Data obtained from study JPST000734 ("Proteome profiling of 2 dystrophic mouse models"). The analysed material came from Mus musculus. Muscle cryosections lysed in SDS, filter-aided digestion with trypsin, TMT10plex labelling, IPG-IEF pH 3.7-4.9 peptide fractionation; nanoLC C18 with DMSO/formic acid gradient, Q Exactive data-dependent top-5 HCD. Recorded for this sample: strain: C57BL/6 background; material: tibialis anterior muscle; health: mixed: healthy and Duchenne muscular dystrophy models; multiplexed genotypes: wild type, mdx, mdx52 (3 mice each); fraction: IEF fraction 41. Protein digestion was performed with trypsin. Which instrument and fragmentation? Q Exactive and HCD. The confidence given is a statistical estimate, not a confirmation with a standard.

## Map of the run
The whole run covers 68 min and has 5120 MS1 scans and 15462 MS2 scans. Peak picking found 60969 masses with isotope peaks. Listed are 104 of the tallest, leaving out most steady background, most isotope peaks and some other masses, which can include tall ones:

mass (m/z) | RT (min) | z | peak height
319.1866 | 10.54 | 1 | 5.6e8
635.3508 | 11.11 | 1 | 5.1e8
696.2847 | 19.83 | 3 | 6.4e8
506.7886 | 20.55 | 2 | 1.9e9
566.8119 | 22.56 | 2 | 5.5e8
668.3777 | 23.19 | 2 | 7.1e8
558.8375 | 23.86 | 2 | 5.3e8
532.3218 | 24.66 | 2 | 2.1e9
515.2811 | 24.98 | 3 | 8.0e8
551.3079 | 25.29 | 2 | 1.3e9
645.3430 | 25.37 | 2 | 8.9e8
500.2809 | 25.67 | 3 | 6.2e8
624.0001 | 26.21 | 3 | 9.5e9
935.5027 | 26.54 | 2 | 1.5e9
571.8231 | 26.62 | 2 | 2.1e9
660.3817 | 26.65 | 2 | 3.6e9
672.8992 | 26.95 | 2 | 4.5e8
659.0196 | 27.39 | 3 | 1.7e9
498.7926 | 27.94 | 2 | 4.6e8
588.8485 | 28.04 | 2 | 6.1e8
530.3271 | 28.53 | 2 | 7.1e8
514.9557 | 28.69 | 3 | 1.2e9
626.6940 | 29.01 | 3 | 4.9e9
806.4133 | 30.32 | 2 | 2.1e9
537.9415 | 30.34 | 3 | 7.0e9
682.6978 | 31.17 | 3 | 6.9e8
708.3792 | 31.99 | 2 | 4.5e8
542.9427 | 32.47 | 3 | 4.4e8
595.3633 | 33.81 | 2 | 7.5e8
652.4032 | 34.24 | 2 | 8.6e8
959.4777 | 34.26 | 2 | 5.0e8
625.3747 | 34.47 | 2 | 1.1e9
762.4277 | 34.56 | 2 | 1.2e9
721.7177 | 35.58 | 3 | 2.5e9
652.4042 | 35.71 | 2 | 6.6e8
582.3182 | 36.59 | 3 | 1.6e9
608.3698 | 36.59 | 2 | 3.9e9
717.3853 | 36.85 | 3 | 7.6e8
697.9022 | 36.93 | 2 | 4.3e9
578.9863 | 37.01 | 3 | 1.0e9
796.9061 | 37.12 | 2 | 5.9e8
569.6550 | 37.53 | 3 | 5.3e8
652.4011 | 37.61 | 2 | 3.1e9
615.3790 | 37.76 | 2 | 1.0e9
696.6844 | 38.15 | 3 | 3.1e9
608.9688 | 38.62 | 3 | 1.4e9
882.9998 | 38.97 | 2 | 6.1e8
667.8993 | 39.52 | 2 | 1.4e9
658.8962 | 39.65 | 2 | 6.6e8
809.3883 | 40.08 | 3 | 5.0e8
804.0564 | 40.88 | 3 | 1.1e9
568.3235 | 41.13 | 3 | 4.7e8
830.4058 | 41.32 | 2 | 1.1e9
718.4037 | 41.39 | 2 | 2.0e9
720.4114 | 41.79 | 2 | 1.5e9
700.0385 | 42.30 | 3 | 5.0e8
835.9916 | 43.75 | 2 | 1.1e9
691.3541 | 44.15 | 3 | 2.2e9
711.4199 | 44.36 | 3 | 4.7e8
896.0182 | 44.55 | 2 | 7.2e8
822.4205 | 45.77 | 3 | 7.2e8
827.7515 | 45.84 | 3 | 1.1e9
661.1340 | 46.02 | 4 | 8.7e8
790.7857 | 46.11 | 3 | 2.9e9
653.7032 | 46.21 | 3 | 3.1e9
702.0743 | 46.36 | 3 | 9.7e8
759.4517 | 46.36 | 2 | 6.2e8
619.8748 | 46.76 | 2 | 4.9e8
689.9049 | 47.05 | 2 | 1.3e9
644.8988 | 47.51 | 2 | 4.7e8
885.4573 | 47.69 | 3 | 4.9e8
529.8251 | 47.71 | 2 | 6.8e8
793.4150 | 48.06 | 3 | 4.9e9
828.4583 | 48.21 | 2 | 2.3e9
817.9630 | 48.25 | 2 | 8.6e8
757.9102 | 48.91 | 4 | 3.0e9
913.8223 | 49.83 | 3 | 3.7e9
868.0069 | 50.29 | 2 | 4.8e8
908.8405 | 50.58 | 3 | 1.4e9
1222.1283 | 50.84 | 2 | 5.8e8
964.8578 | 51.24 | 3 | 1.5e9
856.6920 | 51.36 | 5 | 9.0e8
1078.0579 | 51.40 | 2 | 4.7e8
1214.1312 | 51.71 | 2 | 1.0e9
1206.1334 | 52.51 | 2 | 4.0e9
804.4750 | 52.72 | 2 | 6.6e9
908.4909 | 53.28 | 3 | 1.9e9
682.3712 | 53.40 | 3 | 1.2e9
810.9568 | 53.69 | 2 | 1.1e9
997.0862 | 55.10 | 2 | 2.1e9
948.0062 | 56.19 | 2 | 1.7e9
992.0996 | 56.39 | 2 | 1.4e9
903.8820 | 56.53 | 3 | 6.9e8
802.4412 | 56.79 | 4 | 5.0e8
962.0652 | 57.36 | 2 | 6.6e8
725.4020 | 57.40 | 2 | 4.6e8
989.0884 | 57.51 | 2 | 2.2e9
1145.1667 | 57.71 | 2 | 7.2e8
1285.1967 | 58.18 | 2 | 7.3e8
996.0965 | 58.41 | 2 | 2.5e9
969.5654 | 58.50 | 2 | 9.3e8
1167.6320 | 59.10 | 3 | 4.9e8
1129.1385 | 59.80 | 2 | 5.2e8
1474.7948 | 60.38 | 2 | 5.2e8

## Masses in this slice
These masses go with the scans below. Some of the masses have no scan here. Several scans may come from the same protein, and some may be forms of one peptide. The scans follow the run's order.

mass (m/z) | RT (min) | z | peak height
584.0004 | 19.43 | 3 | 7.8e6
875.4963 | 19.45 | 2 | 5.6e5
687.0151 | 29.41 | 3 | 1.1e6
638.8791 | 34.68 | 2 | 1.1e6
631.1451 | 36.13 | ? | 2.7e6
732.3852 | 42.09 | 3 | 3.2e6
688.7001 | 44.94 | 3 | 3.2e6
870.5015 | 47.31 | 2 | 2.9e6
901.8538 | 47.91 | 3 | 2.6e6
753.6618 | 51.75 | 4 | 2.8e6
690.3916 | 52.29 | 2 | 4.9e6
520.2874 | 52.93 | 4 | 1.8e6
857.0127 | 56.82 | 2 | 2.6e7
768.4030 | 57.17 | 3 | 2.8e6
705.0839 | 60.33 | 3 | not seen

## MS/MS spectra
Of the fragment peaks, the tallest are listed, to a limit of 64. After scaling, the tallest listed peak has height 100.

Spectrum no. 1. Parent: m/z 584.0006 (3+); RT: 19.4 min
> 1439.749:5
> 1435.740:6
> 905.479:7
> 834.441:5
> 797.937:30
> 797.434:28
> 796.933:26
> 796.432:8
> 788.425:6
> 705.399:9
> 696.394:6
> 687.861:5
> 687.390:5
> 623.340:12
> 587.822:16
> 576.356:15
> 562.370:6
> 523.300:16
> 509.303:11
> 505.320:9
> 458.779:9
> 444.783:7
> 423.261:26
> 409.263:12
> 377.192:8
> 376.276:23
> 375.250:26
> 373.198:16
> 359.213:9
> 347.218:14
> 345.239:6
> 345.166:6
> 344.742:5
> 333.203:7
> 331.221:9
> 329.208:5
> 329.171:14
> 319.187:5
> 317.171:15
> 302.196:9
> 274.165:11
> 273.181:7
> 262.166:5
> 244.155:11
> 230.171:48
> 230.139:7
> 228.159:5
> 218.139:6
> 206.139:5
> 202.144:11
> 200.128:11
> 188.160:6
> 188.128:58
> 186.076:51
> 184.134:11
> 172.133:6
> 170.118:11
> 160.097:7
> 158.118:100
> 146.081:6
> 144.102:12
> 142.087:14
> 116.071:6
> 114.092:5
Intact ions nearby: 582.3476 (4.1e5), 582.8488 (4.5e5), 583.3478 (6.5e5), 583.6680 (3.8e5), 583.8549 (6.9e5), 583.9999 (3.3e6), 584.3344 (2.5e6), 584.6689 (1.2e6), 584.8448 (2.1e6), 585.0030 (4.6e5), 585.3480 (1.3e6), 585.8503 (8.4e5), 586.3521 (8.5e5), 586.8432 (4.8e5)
Best hit: [+229.1629]-EK[+229.1629]EAEEAEK[+229.1629] [high]
From: RWD domain-containing protein 1 (Rwdd1, Q9CQK7)
Matched peaks:
230.171  tag ion
244.155  y2-18^2+
331.221  a1
359.213  b1
376.276  y1
423.261  b3^2+
458.779  b4^2+
505.320  y2
523.300  b5^2+
576.356  y3
587.822  b6^2+
623.340  b7^2+
687.390  y4-18
687.861  b8^2+
696.394  y8^2+
705.399  y4
834.441  y5
905.479  y6

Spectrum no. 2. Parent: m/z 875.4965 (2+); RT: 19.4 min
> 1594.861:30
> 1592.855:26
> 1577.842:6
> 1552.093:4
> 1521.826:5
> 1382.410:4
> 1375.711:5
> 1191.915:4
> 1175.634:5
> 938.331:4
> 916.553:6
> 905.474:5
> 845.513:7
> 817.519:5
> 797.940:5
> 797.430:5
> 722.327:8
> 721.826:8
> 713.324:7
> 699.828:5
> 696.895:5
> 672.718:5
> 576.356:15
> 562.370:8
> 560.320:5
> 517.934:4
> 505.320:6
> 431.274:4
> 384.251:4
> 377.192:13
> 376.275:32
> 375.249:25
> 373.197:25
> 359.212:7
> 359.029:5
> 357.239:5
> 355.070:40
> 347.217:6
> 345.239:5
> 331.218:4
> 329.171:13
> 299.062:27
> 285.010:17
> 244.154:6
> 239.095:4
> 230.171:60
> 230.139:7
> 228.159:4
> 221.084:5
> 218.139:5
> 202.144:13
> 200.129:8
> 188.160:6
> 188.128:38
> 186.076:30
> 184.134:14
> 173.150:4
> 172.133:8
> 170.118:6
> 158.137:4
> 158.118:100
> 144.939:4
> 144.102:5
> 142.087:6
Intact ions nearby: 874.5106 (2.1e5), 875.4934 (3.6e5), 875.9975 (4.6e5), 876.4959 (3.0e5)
Same neutral mass as scan 1, in a different charge state and at about the same time. Recurring here: scan 1's b1, y1, y2, y3 and y6.
Best hit: [+229.1629]-EK[+229.1629]EAEEAEK[+229.1629] [fairly high]
From: RWD domain-containing protein 1 (Rwdd1, Q9CQK7)
Matched peaks:
230.171  tag ion
331.218  a1
359.212  b1
376.275  y1
505.320  y2
576.356  y3
817.519  a3
845.513  b3
905.474  y6
916.553  b4

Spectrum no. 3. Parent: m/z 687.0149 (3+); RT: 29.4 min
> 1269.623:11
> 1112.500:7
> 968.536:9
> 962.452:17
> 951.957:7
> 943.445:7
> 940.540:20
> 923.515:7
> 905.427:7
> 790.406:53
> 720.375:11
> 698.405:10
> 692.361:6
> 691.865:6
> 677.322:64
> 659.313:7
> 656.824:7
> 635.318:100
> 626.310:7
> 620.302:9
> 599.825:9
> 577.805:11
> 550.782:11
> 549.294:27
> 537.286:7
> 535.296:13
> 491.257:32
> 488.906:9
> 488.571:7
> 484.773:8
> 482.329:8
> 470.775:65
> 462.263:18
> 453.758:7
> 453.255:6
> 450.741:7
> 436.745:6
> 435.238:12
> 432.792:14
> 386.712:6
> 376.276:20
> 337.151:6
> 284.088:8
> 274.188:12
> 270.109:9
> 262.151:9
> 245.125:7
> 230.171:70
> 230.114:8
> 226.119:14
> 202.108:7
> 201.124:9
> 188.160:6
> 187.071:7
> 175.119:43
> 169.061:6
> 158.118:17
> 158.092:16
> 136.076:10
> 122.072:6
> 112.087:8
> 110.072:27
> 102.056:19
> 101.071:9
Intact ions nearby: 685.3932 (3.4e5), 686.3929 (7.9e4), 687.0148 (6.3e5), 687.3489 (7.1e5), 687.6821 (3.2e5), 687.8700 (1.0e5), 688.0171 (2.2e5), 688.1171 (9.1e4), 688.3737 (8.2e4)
Best hit: [+229.1629]-LRSED[-18.0106]GVEGDLGETQSR [medium]; alternatively [+229.1629]-LRS[-18.0106]EDGVEGDLGETQSR [very low]
These differ only in where the modification sits.
From: AHNAK nucleoprotein (Ahnak, E9Q616)
Matched peaks (first sequence):
101.071  Q immonium
102.056  E immonium
112.087  R-17 immonium
158.092  y1-17
169.061  int. EG-18
175.119  y1
187.071  int. EG
230.114  int. TQ
230.171  tag ion
245.125  y2-17
262.151  y2
284.088  int. ED[-18.0106]G
435.238  b6^2+
482.329  b2-17
484.773  b7^2+
491.257  y4
549.294  b8^2+
577.805  b9^2+
620.302  y5
626.310  b10-18^2+
635.318  b10^2+
659.313  y6-18
677.322  y6
691.865  b11^2+
692.361  b11^2+ 13C
698.405  b4-17
720.375  b12^2+
790.406  y7
905.427  y8
940.540  a7
962.452  y9
968.536  b7
1269.623  b10

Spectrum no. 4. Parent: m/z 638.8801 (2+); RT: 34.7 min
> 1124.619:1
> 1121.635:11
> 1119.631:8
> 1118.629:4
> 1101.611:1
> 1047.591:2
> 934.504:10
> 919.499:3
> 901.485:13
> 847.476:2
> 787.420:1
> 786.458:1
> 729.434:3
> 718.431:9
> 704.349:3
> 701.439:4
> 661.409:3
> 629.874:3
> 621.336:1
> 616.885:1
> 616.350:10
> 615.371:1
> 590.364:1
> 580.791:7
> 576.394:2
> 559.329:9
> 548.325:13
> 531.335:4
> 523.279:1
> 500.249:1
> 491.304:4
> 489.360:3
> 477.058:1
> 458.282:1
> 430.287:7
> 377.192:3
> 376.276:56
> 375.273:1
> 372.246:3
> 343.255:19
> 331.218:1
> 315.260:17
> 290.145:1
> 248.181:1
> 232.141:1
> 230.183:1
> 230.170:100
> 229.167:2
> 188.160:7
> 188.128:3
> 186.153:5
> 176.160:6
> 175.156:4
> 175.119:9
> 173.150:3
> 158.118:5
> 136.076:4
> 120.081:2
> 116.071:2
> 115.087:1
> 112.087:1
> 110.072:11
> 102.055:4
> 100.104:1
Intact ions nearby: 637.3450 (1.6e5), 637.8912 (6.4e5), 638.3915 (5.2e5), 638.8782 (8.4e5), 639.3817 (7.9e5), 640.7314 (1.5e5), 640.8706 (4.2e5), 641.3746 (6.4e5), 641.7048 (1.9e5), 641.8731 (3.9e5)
Best hit: [+229.1629]-ISEGIGDK[+229.1629] [high]
From: Phosphatidylcholine translocator ABCB4 (Abcb4, P21440)
Matched peaks:
102.055  E immonium
230.170  tag ion
315.260  a1
343.255  b1
376.276  y1
430.287  b2
491.304  y2
531.335  a3
548.325  y3
559.329  b3
616.350  b4
629.874  precursor-18^2+
661.409  y4
701.439  a5
718.431  y5
729.434  b5
786.458  b6
847.476  y6
901.485  b7
934.504  y7

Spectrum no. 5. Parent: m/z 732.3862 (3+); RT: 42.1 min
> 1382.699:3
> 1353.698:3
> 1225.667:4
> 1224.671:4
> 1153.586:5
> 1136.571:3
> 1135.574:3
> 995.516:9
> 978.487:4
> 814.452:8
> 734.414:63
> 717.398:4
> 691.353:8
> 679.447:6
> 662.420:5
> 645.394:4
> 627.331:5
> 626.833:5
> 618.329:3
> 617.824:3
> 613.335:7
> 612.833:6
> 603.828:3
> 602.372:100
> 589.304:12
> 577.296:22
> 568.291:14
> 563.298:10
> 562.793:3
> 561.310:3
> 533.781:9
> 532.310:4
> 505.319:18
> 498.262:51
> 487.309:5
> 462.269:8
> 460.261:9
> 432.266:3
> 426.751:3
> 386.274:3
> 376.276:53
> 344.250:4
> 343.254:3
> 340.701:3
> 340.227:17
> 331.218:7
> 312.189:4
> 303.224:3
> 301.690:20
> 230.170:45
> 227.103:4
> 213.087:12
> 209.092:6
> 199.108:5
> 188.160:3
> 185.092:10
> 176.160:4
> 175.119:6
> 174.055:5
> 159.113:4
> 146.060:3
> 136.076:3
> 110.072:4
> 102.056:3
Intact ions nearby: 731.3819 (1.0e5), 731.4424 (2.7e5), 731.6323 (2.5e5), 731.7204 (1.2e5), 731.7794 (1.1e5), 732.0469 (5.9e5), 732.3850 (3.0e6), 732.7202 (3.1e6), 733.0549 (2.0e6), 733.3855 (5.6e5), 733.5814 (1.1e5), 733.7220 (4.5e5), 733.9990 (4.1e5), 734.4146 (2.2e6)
Best hit: [+229.1629]-RYLW[+31.9898]DASVEPDPEK[+229.1629] [fairly high]
From: NADH dehydrogenase [ubiquinone] 1 beta subcomplex subunit 7 (Ndufb7, Q9CR61)
Matched peaks:
102.056  E immonium
136.076  Y immonium
185.092  int. PD-28
199.108  int. EP-28
209.092  int. EP-18
213.087  int. PD
227.103  int. EP
230.170  tag ion
301.690  y3^2+
376.276  y1
386.274  b1
487.309  y2-18
498.262  b5^2+
505.319  y2
532.310  b2-17
533.781  b6^2+
568.291  b7-18^2+
577.296  b7^2+
602.372  y3
617.824  b8-18^2+
618.329  b8-18^2+ 13C
626.833  b8^2+
627.331  b8^2+ 13C
645.394  b3-17
662.420  b3
691.353  b9^2+
717.398  y4
814.452  y5
978.487  b5-17
995.516  b5
1135.574  b7-18
1136.571  b7-18 13C
1153.586  b7

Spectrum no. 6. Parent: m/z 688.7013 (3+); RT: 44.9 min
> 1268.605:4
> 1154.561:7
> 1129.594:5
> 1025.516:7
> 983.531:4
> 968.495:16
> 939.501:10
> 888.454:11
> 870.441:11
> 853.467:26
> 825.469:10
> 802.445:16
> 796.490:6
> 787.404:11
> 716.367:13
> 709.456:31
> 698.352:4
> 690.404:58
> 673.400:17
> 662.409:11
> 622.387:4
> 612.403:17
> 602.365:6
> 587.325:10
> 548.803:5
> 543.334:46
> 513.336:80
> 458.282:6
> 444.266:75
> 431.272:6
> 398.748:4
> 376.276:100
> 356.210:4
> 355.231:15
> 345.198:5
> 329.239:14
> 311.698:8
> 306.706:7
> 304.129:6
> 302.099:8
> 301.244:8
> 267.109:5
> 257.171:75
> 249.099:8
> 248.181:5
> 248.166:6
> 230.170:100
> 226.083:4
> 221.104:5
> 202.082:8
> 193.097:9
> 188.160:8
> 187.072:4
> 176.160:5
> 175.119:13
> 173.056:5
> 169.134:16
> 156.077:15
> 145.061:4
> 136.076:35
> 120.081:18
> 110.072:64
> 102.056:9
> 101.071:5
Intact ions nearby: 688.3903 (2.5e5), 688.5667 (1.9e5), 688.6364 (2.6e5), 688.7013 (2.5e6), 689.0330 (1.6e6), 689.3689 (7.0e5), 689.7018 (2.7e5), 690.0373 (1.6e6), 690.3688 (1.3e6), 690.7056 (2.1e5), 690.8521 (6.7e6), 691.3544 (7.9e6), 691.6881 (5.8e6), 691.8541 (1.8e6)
Best hit: [+229.1629]-VDVFYN[+0.9840]GENSPVHK[+229.1629] [high]
From: Mitochondrial translation release factor in rescue (Mtrfr, Q80VP5)
Matched peaks:
102.056  E immonium
110.072  H immonium
120.081  F immonium
136.076  Y immonium
145.061  int. N[+0.9840]G-28
173.056  int. N[+0.9840]G
187.072  int. GE
202.082  int. NS
230.170  tag ion
257.171  y2^2+
301.244  a1
302.099  int. N[+0.9840]GE
306.706  y3^2+
329.239  b1
355.231  y4^2+
376.276  y1
398.748  y5^2+
444.266  b2
513.336  y2
543.334  b3
548.803  y8^2+
612.403  y3
662.409  a4
690.404  b4
709.456  y4
796.490  y5
825.469  a5
853.467  b5
968.495  b6
1025.516  b7
1154.561  b8
1268.605  b9

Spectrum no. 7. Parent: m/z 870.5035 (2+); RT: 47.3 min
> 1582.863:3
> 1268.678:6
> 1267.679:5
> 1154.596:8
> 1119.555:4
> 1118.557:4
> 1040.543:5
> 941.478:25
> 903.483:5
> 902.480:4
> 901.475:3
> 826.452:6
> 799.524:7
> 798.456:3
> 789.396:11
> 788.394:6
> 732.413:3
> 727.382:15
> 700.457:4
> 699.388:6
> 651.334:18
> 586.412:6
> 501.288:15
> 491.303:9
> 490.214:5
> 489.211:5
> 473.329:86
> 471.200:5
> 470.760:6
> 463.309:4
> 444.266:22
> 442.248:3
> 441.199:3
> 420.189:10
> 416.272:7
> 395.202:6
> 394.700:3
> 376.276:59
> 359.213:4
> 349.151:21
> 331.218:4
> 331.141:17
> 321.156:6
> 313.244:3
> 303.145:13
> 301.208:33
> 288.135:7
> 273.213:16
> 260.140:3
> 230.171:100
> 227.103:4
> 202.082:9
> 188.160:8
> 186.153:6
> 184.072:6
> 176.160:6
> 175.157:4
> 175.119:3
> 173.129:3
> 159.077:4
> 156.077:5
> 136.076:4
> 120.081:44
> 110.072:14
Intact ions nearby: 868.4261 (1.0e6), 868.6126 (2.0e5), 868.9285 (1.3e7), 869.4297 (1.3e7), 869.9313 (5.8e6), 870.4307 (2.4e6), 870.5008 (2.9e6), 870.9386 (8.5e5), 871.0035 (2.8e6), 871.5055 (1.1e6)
Best hit: [+229.1629]-AE[+14.0157]GPEVDVNLPK[+229.1629] [fairly high]
From: AHNAK nucleoprotein (Ahnak, E9Q616)
Matched peaks:
227.103  int. PE
230.171  tag ion
273.213  a1
301.208  b1
376.276  y1
416.272  a2
441.199  int. PEVD
444.266  b2
473.329  y2
501.288  b3
586.412  y3
699.388  a5
700.457  y4
727.382  b5
798.456  a6
799.524  y5
826.452  b6
941.478  b7
1040.543  b8
1154.596  b9
1267.679  b10
1268.678  b10 13C

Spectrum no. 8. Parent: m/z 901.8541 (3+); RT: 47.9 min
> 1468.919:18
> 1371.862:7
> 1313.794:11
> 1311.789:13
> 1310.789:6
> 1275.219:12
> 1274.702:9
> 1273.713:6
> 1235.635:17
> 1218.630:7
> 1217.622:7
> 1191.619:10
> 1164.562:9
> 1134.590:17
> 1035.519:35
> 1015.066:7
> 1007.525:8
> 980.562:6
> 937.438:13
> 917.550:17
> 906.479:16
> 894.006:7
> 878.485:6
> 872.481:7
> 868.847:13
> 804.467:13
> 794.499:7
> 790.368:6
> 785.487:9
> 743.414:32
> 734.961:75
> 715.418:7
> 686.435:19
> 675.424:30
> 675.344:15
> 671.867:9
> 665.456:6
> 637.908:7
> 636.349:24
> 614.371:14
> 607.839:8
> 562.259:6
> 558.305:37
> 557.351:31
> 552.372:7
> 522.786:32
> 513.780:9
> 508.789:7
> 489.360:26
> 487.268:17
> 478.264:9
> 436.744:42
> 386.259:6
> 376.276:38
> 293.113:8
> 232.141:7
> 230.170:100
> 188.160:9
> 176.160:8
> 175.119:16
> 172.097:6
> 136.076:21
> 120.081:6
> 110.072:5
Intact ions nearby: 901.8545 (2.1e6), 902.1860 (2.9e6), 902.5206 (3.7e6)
Best hit: [+229.1629]-VK[+100.0160]GEYEVTPPK[+229.1629]LEGELK[+229.1629] [fairly high]
From: AHNAK nucleoprotein (Ahnak, E9Q616)
Matched peaks:
136.076  Y immonium
230.170  tag ion
293.113  int. EY
376.276  y1
489.360  y2
552.372  int. PPK[+229.1629]
557.351  b2
614.371  b3
637.908  y7^2+
665.456  int. PPK[+229.1629]L
675.424  y4
686.435  y8^2+
715.418  a4
734.961  y9^2+
743.414  b4
785.487  y10^2+
794.499  int. PPK[+229.1629]LE
804.467  y5
878.485  a5
894.006  b11^2+
906.479  b5
917.550  y6
1007.525  a6
1015.066  b13^2+
1035.519  b6
1134.590  b7
1217.622  b8-18
1218.630  b8-18 13C
1235.635  b8
1371.862  y8
1468.919  y9

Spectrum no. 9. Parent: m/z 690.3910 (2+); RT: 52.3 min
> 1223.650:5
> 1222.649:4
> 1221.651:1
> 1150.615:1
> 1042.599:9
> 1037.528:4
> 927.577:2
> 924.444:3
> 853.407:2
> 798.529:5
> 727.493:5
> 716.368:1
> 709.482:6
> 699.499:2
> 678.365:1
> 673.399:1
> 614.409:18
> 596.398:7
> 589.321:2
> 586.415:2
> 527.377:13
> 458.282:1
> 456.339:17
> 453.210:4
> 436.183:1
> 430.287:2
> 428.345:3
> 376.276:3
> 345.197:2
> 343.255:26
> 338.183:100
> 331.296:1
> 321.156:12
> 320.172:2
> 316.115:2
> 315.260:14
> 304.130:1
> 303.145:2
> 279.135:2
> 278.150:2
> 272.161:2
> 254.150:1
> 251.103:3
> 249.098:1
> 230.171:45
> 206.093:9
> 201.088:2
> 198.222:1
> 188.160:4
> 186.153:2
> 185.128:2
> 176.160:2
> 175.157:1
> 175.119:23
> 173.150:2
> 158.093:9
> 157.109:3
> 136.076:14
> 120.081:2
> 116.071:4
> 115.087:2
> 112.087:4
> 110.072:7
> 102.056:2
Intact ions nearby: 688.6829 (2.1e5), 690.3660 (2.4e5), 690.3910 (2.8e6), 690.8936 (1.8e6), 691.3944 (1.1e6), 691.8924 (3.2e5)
Best hit: [+229.1629]-LLASIAEDYR [high]
From: GTPase-activating protein and VPS9 domain-containing protein 1 (Gapvd1, Q6PAR5)
Matched peaks:
102.056  E immonium
112.087  R-17 immonium
136.076  Y immonium
157.109  y1-18
158.093  y1-17
175.119  y1
185.128  int. LA
201.088  int. AE
230.171  tag ion
254.150  int. LAS-18
272.161  int. LAS
315.260  a1
316.115  int. AED
320.172  y2-18
321.156  y2-17
338.183  y2
343.255  b1
428.345  a2
436.183  y3-17
453.210  y3
456.339  b2
527.377  b3
586.415  a4
596.398  b4-18
614.409  b4
699.499  a5
709.482  b5-18
727.493  b5
798.529  b6
853.407  y7
924.444  y8
927.577  b7
1037.528  y9
1042.599  b8

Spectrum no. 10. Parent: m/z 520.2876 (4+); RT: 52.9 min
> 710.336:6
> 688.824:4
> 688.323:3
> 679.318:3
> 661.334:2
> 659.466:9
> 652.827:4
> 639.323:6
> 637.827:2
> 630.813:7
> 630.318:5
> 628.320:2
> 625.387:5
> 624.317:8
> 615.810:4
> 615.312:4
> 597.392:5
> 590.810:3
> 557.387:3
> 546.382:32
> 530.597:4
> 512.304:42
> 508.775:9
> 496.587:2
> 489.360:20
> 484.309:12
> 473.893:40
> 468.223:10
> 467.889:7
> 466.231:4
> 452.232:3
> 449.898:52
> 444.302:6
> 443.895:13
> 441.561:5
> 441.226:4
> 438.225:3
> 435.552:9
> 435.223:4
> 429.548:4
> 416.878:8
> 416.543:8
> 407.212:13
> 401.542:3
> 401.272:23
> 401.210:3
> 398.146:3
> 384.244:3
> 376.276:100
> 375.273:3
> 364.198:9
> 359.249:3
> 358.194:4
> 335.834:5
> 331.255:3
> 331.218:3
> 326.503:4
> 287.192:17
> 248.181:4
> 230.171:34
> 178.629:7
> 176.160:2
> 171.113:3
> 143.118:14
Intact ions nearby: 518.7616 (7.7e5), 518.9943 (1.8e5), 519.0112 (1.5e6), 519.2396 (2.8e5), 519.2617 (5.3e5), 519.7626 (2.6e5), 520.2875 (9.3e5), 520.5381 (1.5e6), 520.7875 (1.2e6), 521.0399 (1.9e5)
Best hit: [+229.1629]-GPQITGPSLEGDLGLK[+229.1629] plus a calcium ion in place of two protons (+37.947 Da), site not determined [fairly high]
From: AHNAK nucleoprotein (Ahnak, E9Q616)
Matched peaks:
230.171  tag ion
287.192  b1
359.249  y1-17
376.276  y1
384.244  b2
484.309  a3
489.360  y2
512.304  b3
546.382  y3
590.810  y9-18^2+
597.392  a4
625.387  b4
659.466  y4

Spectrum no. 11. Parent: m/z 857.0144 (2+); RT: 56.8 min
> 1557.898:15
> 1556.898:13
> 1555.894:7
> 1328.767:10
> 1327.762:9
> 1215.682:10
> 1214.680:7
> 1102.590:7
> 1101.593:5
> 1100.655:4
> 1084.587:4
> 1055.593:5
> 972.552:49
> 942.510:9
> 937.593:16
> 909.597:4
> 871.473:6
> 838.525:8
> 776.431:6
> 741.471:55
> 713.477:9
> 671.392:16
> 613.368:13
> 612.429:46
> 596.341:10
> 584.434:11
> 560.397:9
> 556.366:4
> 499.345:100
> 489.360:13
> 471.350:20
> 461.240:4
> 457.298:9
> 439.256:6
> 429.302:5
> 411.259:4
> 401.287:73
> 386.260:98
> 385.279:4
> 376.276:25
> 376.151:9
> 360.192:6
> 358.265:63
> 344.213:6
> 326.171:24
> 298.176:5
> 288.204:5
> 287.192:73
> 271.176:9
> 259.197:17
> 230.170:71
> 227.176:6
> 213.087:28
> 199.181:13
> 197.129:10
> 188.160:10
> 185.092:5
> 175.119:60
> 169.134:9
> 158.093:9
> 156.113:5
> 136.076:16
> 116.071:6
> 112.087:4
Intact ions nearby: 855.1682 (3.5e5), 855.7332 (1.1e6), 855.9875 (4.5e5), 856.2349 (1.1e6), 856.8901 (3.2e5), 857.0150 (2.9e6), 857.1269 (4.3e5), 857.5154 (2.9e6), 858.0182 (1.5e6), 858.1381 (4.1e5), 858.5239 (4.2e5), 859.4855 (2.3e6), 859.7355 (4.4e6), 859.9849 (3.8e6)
Best hit: [+229.1629]-GVLIEPVYPDIIR [high]
From: Serine/threonine-protein phosphatase 2A 56 kDa regulatory subunit beta isoform (Ppp2r5b, Q6PD28)
Matched peaks:
112.087  R-17 immonium
136.076  Y immonium
158.093  y1-17
169.134  int. PV-28
175.119  y1
185.092  int. PD-28
197.129  int. PV
199.181  int. LI-28
213.087  int. PD
227.176  int. LI
230.170  tag ion
259.197  a1
271.176  y2-17
287.192  b1
288.204  y2
326.171  int. EPV
358.265  a2
360.192  int. PVY
376.151  int. YPD
386.260  b2
401.287  y3
439.256  int. IEPV
471.350  a3
499.345  b3
584.434  a4
596.341  y5-17
612.429  b4
613.368  y5
713.477  a5
741.471  b5
776.431  y6
838.525  b6
909.597  a7
937.593  b7
972.552  y8
1100.655  b8
1101.593  y9
1214.680  y10
1215.682  y10 13C
1327.762  y11
1328.767  y11 13C

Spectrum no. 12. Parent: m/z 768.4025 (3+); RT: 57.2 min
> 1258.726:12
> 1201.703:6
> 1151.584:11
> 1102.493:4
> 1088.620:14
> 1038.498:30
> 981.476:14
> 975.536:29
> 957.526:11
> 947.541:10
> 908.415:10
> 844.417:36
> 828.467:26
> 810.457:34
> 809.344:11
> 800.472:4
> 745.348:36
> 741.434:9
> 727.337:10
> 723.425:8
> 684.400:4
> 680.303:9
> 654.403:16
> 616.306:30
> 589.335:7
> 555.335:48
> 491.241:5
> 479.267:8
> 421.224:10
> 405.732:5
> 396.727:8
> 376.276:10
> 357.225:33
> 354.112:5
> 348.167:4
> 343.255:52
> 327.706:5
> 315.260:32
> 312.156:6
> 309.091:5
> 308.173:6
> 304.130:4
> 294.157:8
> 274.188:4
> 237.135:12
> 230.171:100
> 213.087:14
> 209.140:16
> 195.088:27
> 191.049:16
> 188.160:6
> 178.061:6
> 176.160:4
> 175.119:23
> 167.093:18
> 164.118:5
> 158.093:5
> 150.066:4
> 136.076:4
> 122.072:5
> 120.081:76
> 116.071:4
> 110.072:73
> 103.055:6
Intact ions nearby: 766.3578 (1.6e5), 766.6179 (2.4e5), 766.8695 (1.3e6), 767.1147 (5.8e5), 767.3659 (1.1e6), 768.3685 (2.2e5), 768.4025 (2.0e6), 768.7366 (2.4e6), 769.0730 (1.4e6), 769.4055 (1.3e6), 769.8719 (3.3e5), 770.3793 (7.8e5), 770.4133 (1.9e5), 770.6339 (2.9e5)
Best hit: [+229.1629]-IPDVSSFLLGHVEGSDM[+15.9949]VR [high]
From: Protein O-mannose kinase (Pomk, Q3TUA9)
Matched peaks:
110.072  H immonium
120.081  F immonium
158.093  y1-17
167.093  int. GH-28
175.119  y1
195.088  int. GH
209.140  int. HV-28
213.087  int. PD
230.171  tag ion
237.135  int. HV
274.188  y2
294.157  int. GHV
308.173  int. LGH
312.156  int. PDV
315.260  a1
343.255  b1
357.225  y3-64
421.224  y3
555.335  b3
616.306  y6-64
654.403  b4
680.303  y6
723.425  b5-18
741.434  b5
745.348  y7-64
800.472  a6
809.344  y7
810.457  b6-18
828.467  b6
844.417  y8-64
908.415  y8
947.541  a7
957.526  b7-18
975.536  b7
981.476  y9-64
1038.498  y10-64
1088.620  b8
1102.493  y10
1151.584  y11-64
1201.703  b9
1258.726  b10

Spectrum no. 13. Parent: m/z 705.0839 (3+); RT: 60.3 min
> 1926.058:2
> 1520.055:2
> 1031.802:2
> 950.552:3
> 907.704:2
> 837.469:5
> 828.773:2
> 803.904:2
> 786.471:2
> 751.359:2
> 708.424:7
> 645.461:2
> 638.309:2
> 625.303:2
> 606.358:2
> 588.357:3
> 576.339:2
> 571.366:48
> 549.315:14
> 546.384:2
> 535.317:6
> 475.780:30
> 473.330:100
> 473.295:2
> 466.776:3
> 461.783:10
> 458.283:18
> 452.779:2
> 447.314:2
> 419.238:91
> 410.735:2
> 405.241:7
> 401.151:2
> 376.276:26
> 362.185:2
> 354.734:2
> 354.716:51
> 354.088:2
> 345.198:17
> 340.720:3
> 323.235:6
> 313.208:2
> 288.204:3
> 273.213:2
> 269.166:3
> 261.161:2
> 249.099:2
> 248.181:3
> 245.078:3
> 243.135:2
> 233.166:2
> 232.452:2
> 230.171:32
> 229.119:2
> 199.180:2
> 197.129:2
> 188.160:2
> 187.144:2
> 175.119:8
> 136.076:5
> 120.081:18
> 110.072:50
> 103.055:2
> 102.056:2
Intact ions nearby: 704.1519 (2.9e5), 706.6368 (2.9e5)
Best hit: [+229.1629]-N[+0.9840]IIHELFLTTLDPK[+229.1629] [high]
From: Acyl-coenzyme A thioesterase 9, mitochondrial (Acot9, Q9R0X4)
Matched peaks:
102.056  E immonium
110.072  H immonium
120.081  F immonium
229.119  int. LD
230.171  tag ion
233.166  int. LF-28
243.135  int. EL
261.161  int. LF
345.198  b1
354.716  b4^2+
376.276  y1
419.238  b5^2+
458.283  b2
466.776  b6-18^2+
473.330  y2
475.780  b6^2+
549.315  b7^2+
571.366  b3
588.357  y3
708.424  b4
837.469  b5
950.552  b6

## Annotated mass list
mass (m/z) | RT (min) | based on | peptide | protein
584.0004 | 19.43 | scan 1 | [+229.1629]-EK[+229.1629]EAEEAEK[+229.1629] | Rwdd1
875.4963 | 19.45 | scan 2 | [+229.1629]-EK[+229.1629]EAEEAEK[+229.1629] | Rwdd1
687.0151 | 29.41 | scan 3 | [+229.1629]-LRSED[-18.0106]GVEGDLGETQSR (site uncertain) | Ahnak
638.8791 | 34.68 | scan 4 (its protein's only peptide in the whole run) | [+229.1629]-ISEGIGDK[+229.1629] | Abcb4 (rests on one peptide)
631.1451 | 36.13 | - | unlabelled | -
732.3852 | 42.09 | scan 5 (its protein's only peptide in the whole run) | [+229.1629]-RYLW[+31.9898]DASVEPDPEK[+229.1629] | Ndufb7 (rests on one peptide)
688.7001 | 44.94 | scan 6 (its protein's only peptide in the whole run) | [+229.1629]-VDVFYN[+0.9840]GENSPVHK[+229.1629] | Mtrfr (rests on one peptide)
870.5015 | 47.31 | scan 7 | [+229.1629]-AE[+14.0157]GPEVDVNLPK[+229.1629] | Ahnak
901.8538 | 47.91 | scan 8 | [+229.1629]-VK[+100.0160]GEYEVTPPK[+229.1629]LEGELK[+229.1629] | Ahnak
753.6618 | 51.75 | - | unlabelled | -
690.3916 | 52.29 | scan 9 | [+229.1629]-LLASIAEDYR | Gapvd1
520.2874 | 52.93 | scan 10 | [+229.1629]-GPQITGPSLEGDLGLK[+229.1629] with a calcium ion in place of two protons (+37.947 Da) (unlocalised) | Ahnak
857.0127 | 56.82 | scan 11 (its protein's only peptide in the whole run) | [+229.1629]-GVLIEPVYPDIIR | Ppp2r5b (rests on one peptide)
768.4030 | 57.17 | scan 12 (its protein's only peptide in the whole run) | [+229.1629]-IPDVSSFLLGHVEGSDM[+15.9949]VR | Pomk (rests on one peptide)
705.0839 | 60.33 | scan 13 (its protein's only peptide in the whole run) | [+229.1629]-N[+0.9840]IIHELFLTTLDPK[+229.1629] | Acot9 (rests on one peptide)

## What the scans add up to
- Scans 3, 7, 8 and 10: 4 peptides of AHNAK nucleoprotein (Ahnak, E9Q616). These scans cover residues 134-150, 378-393, 712-728 and 763-774 of its 5656 residues.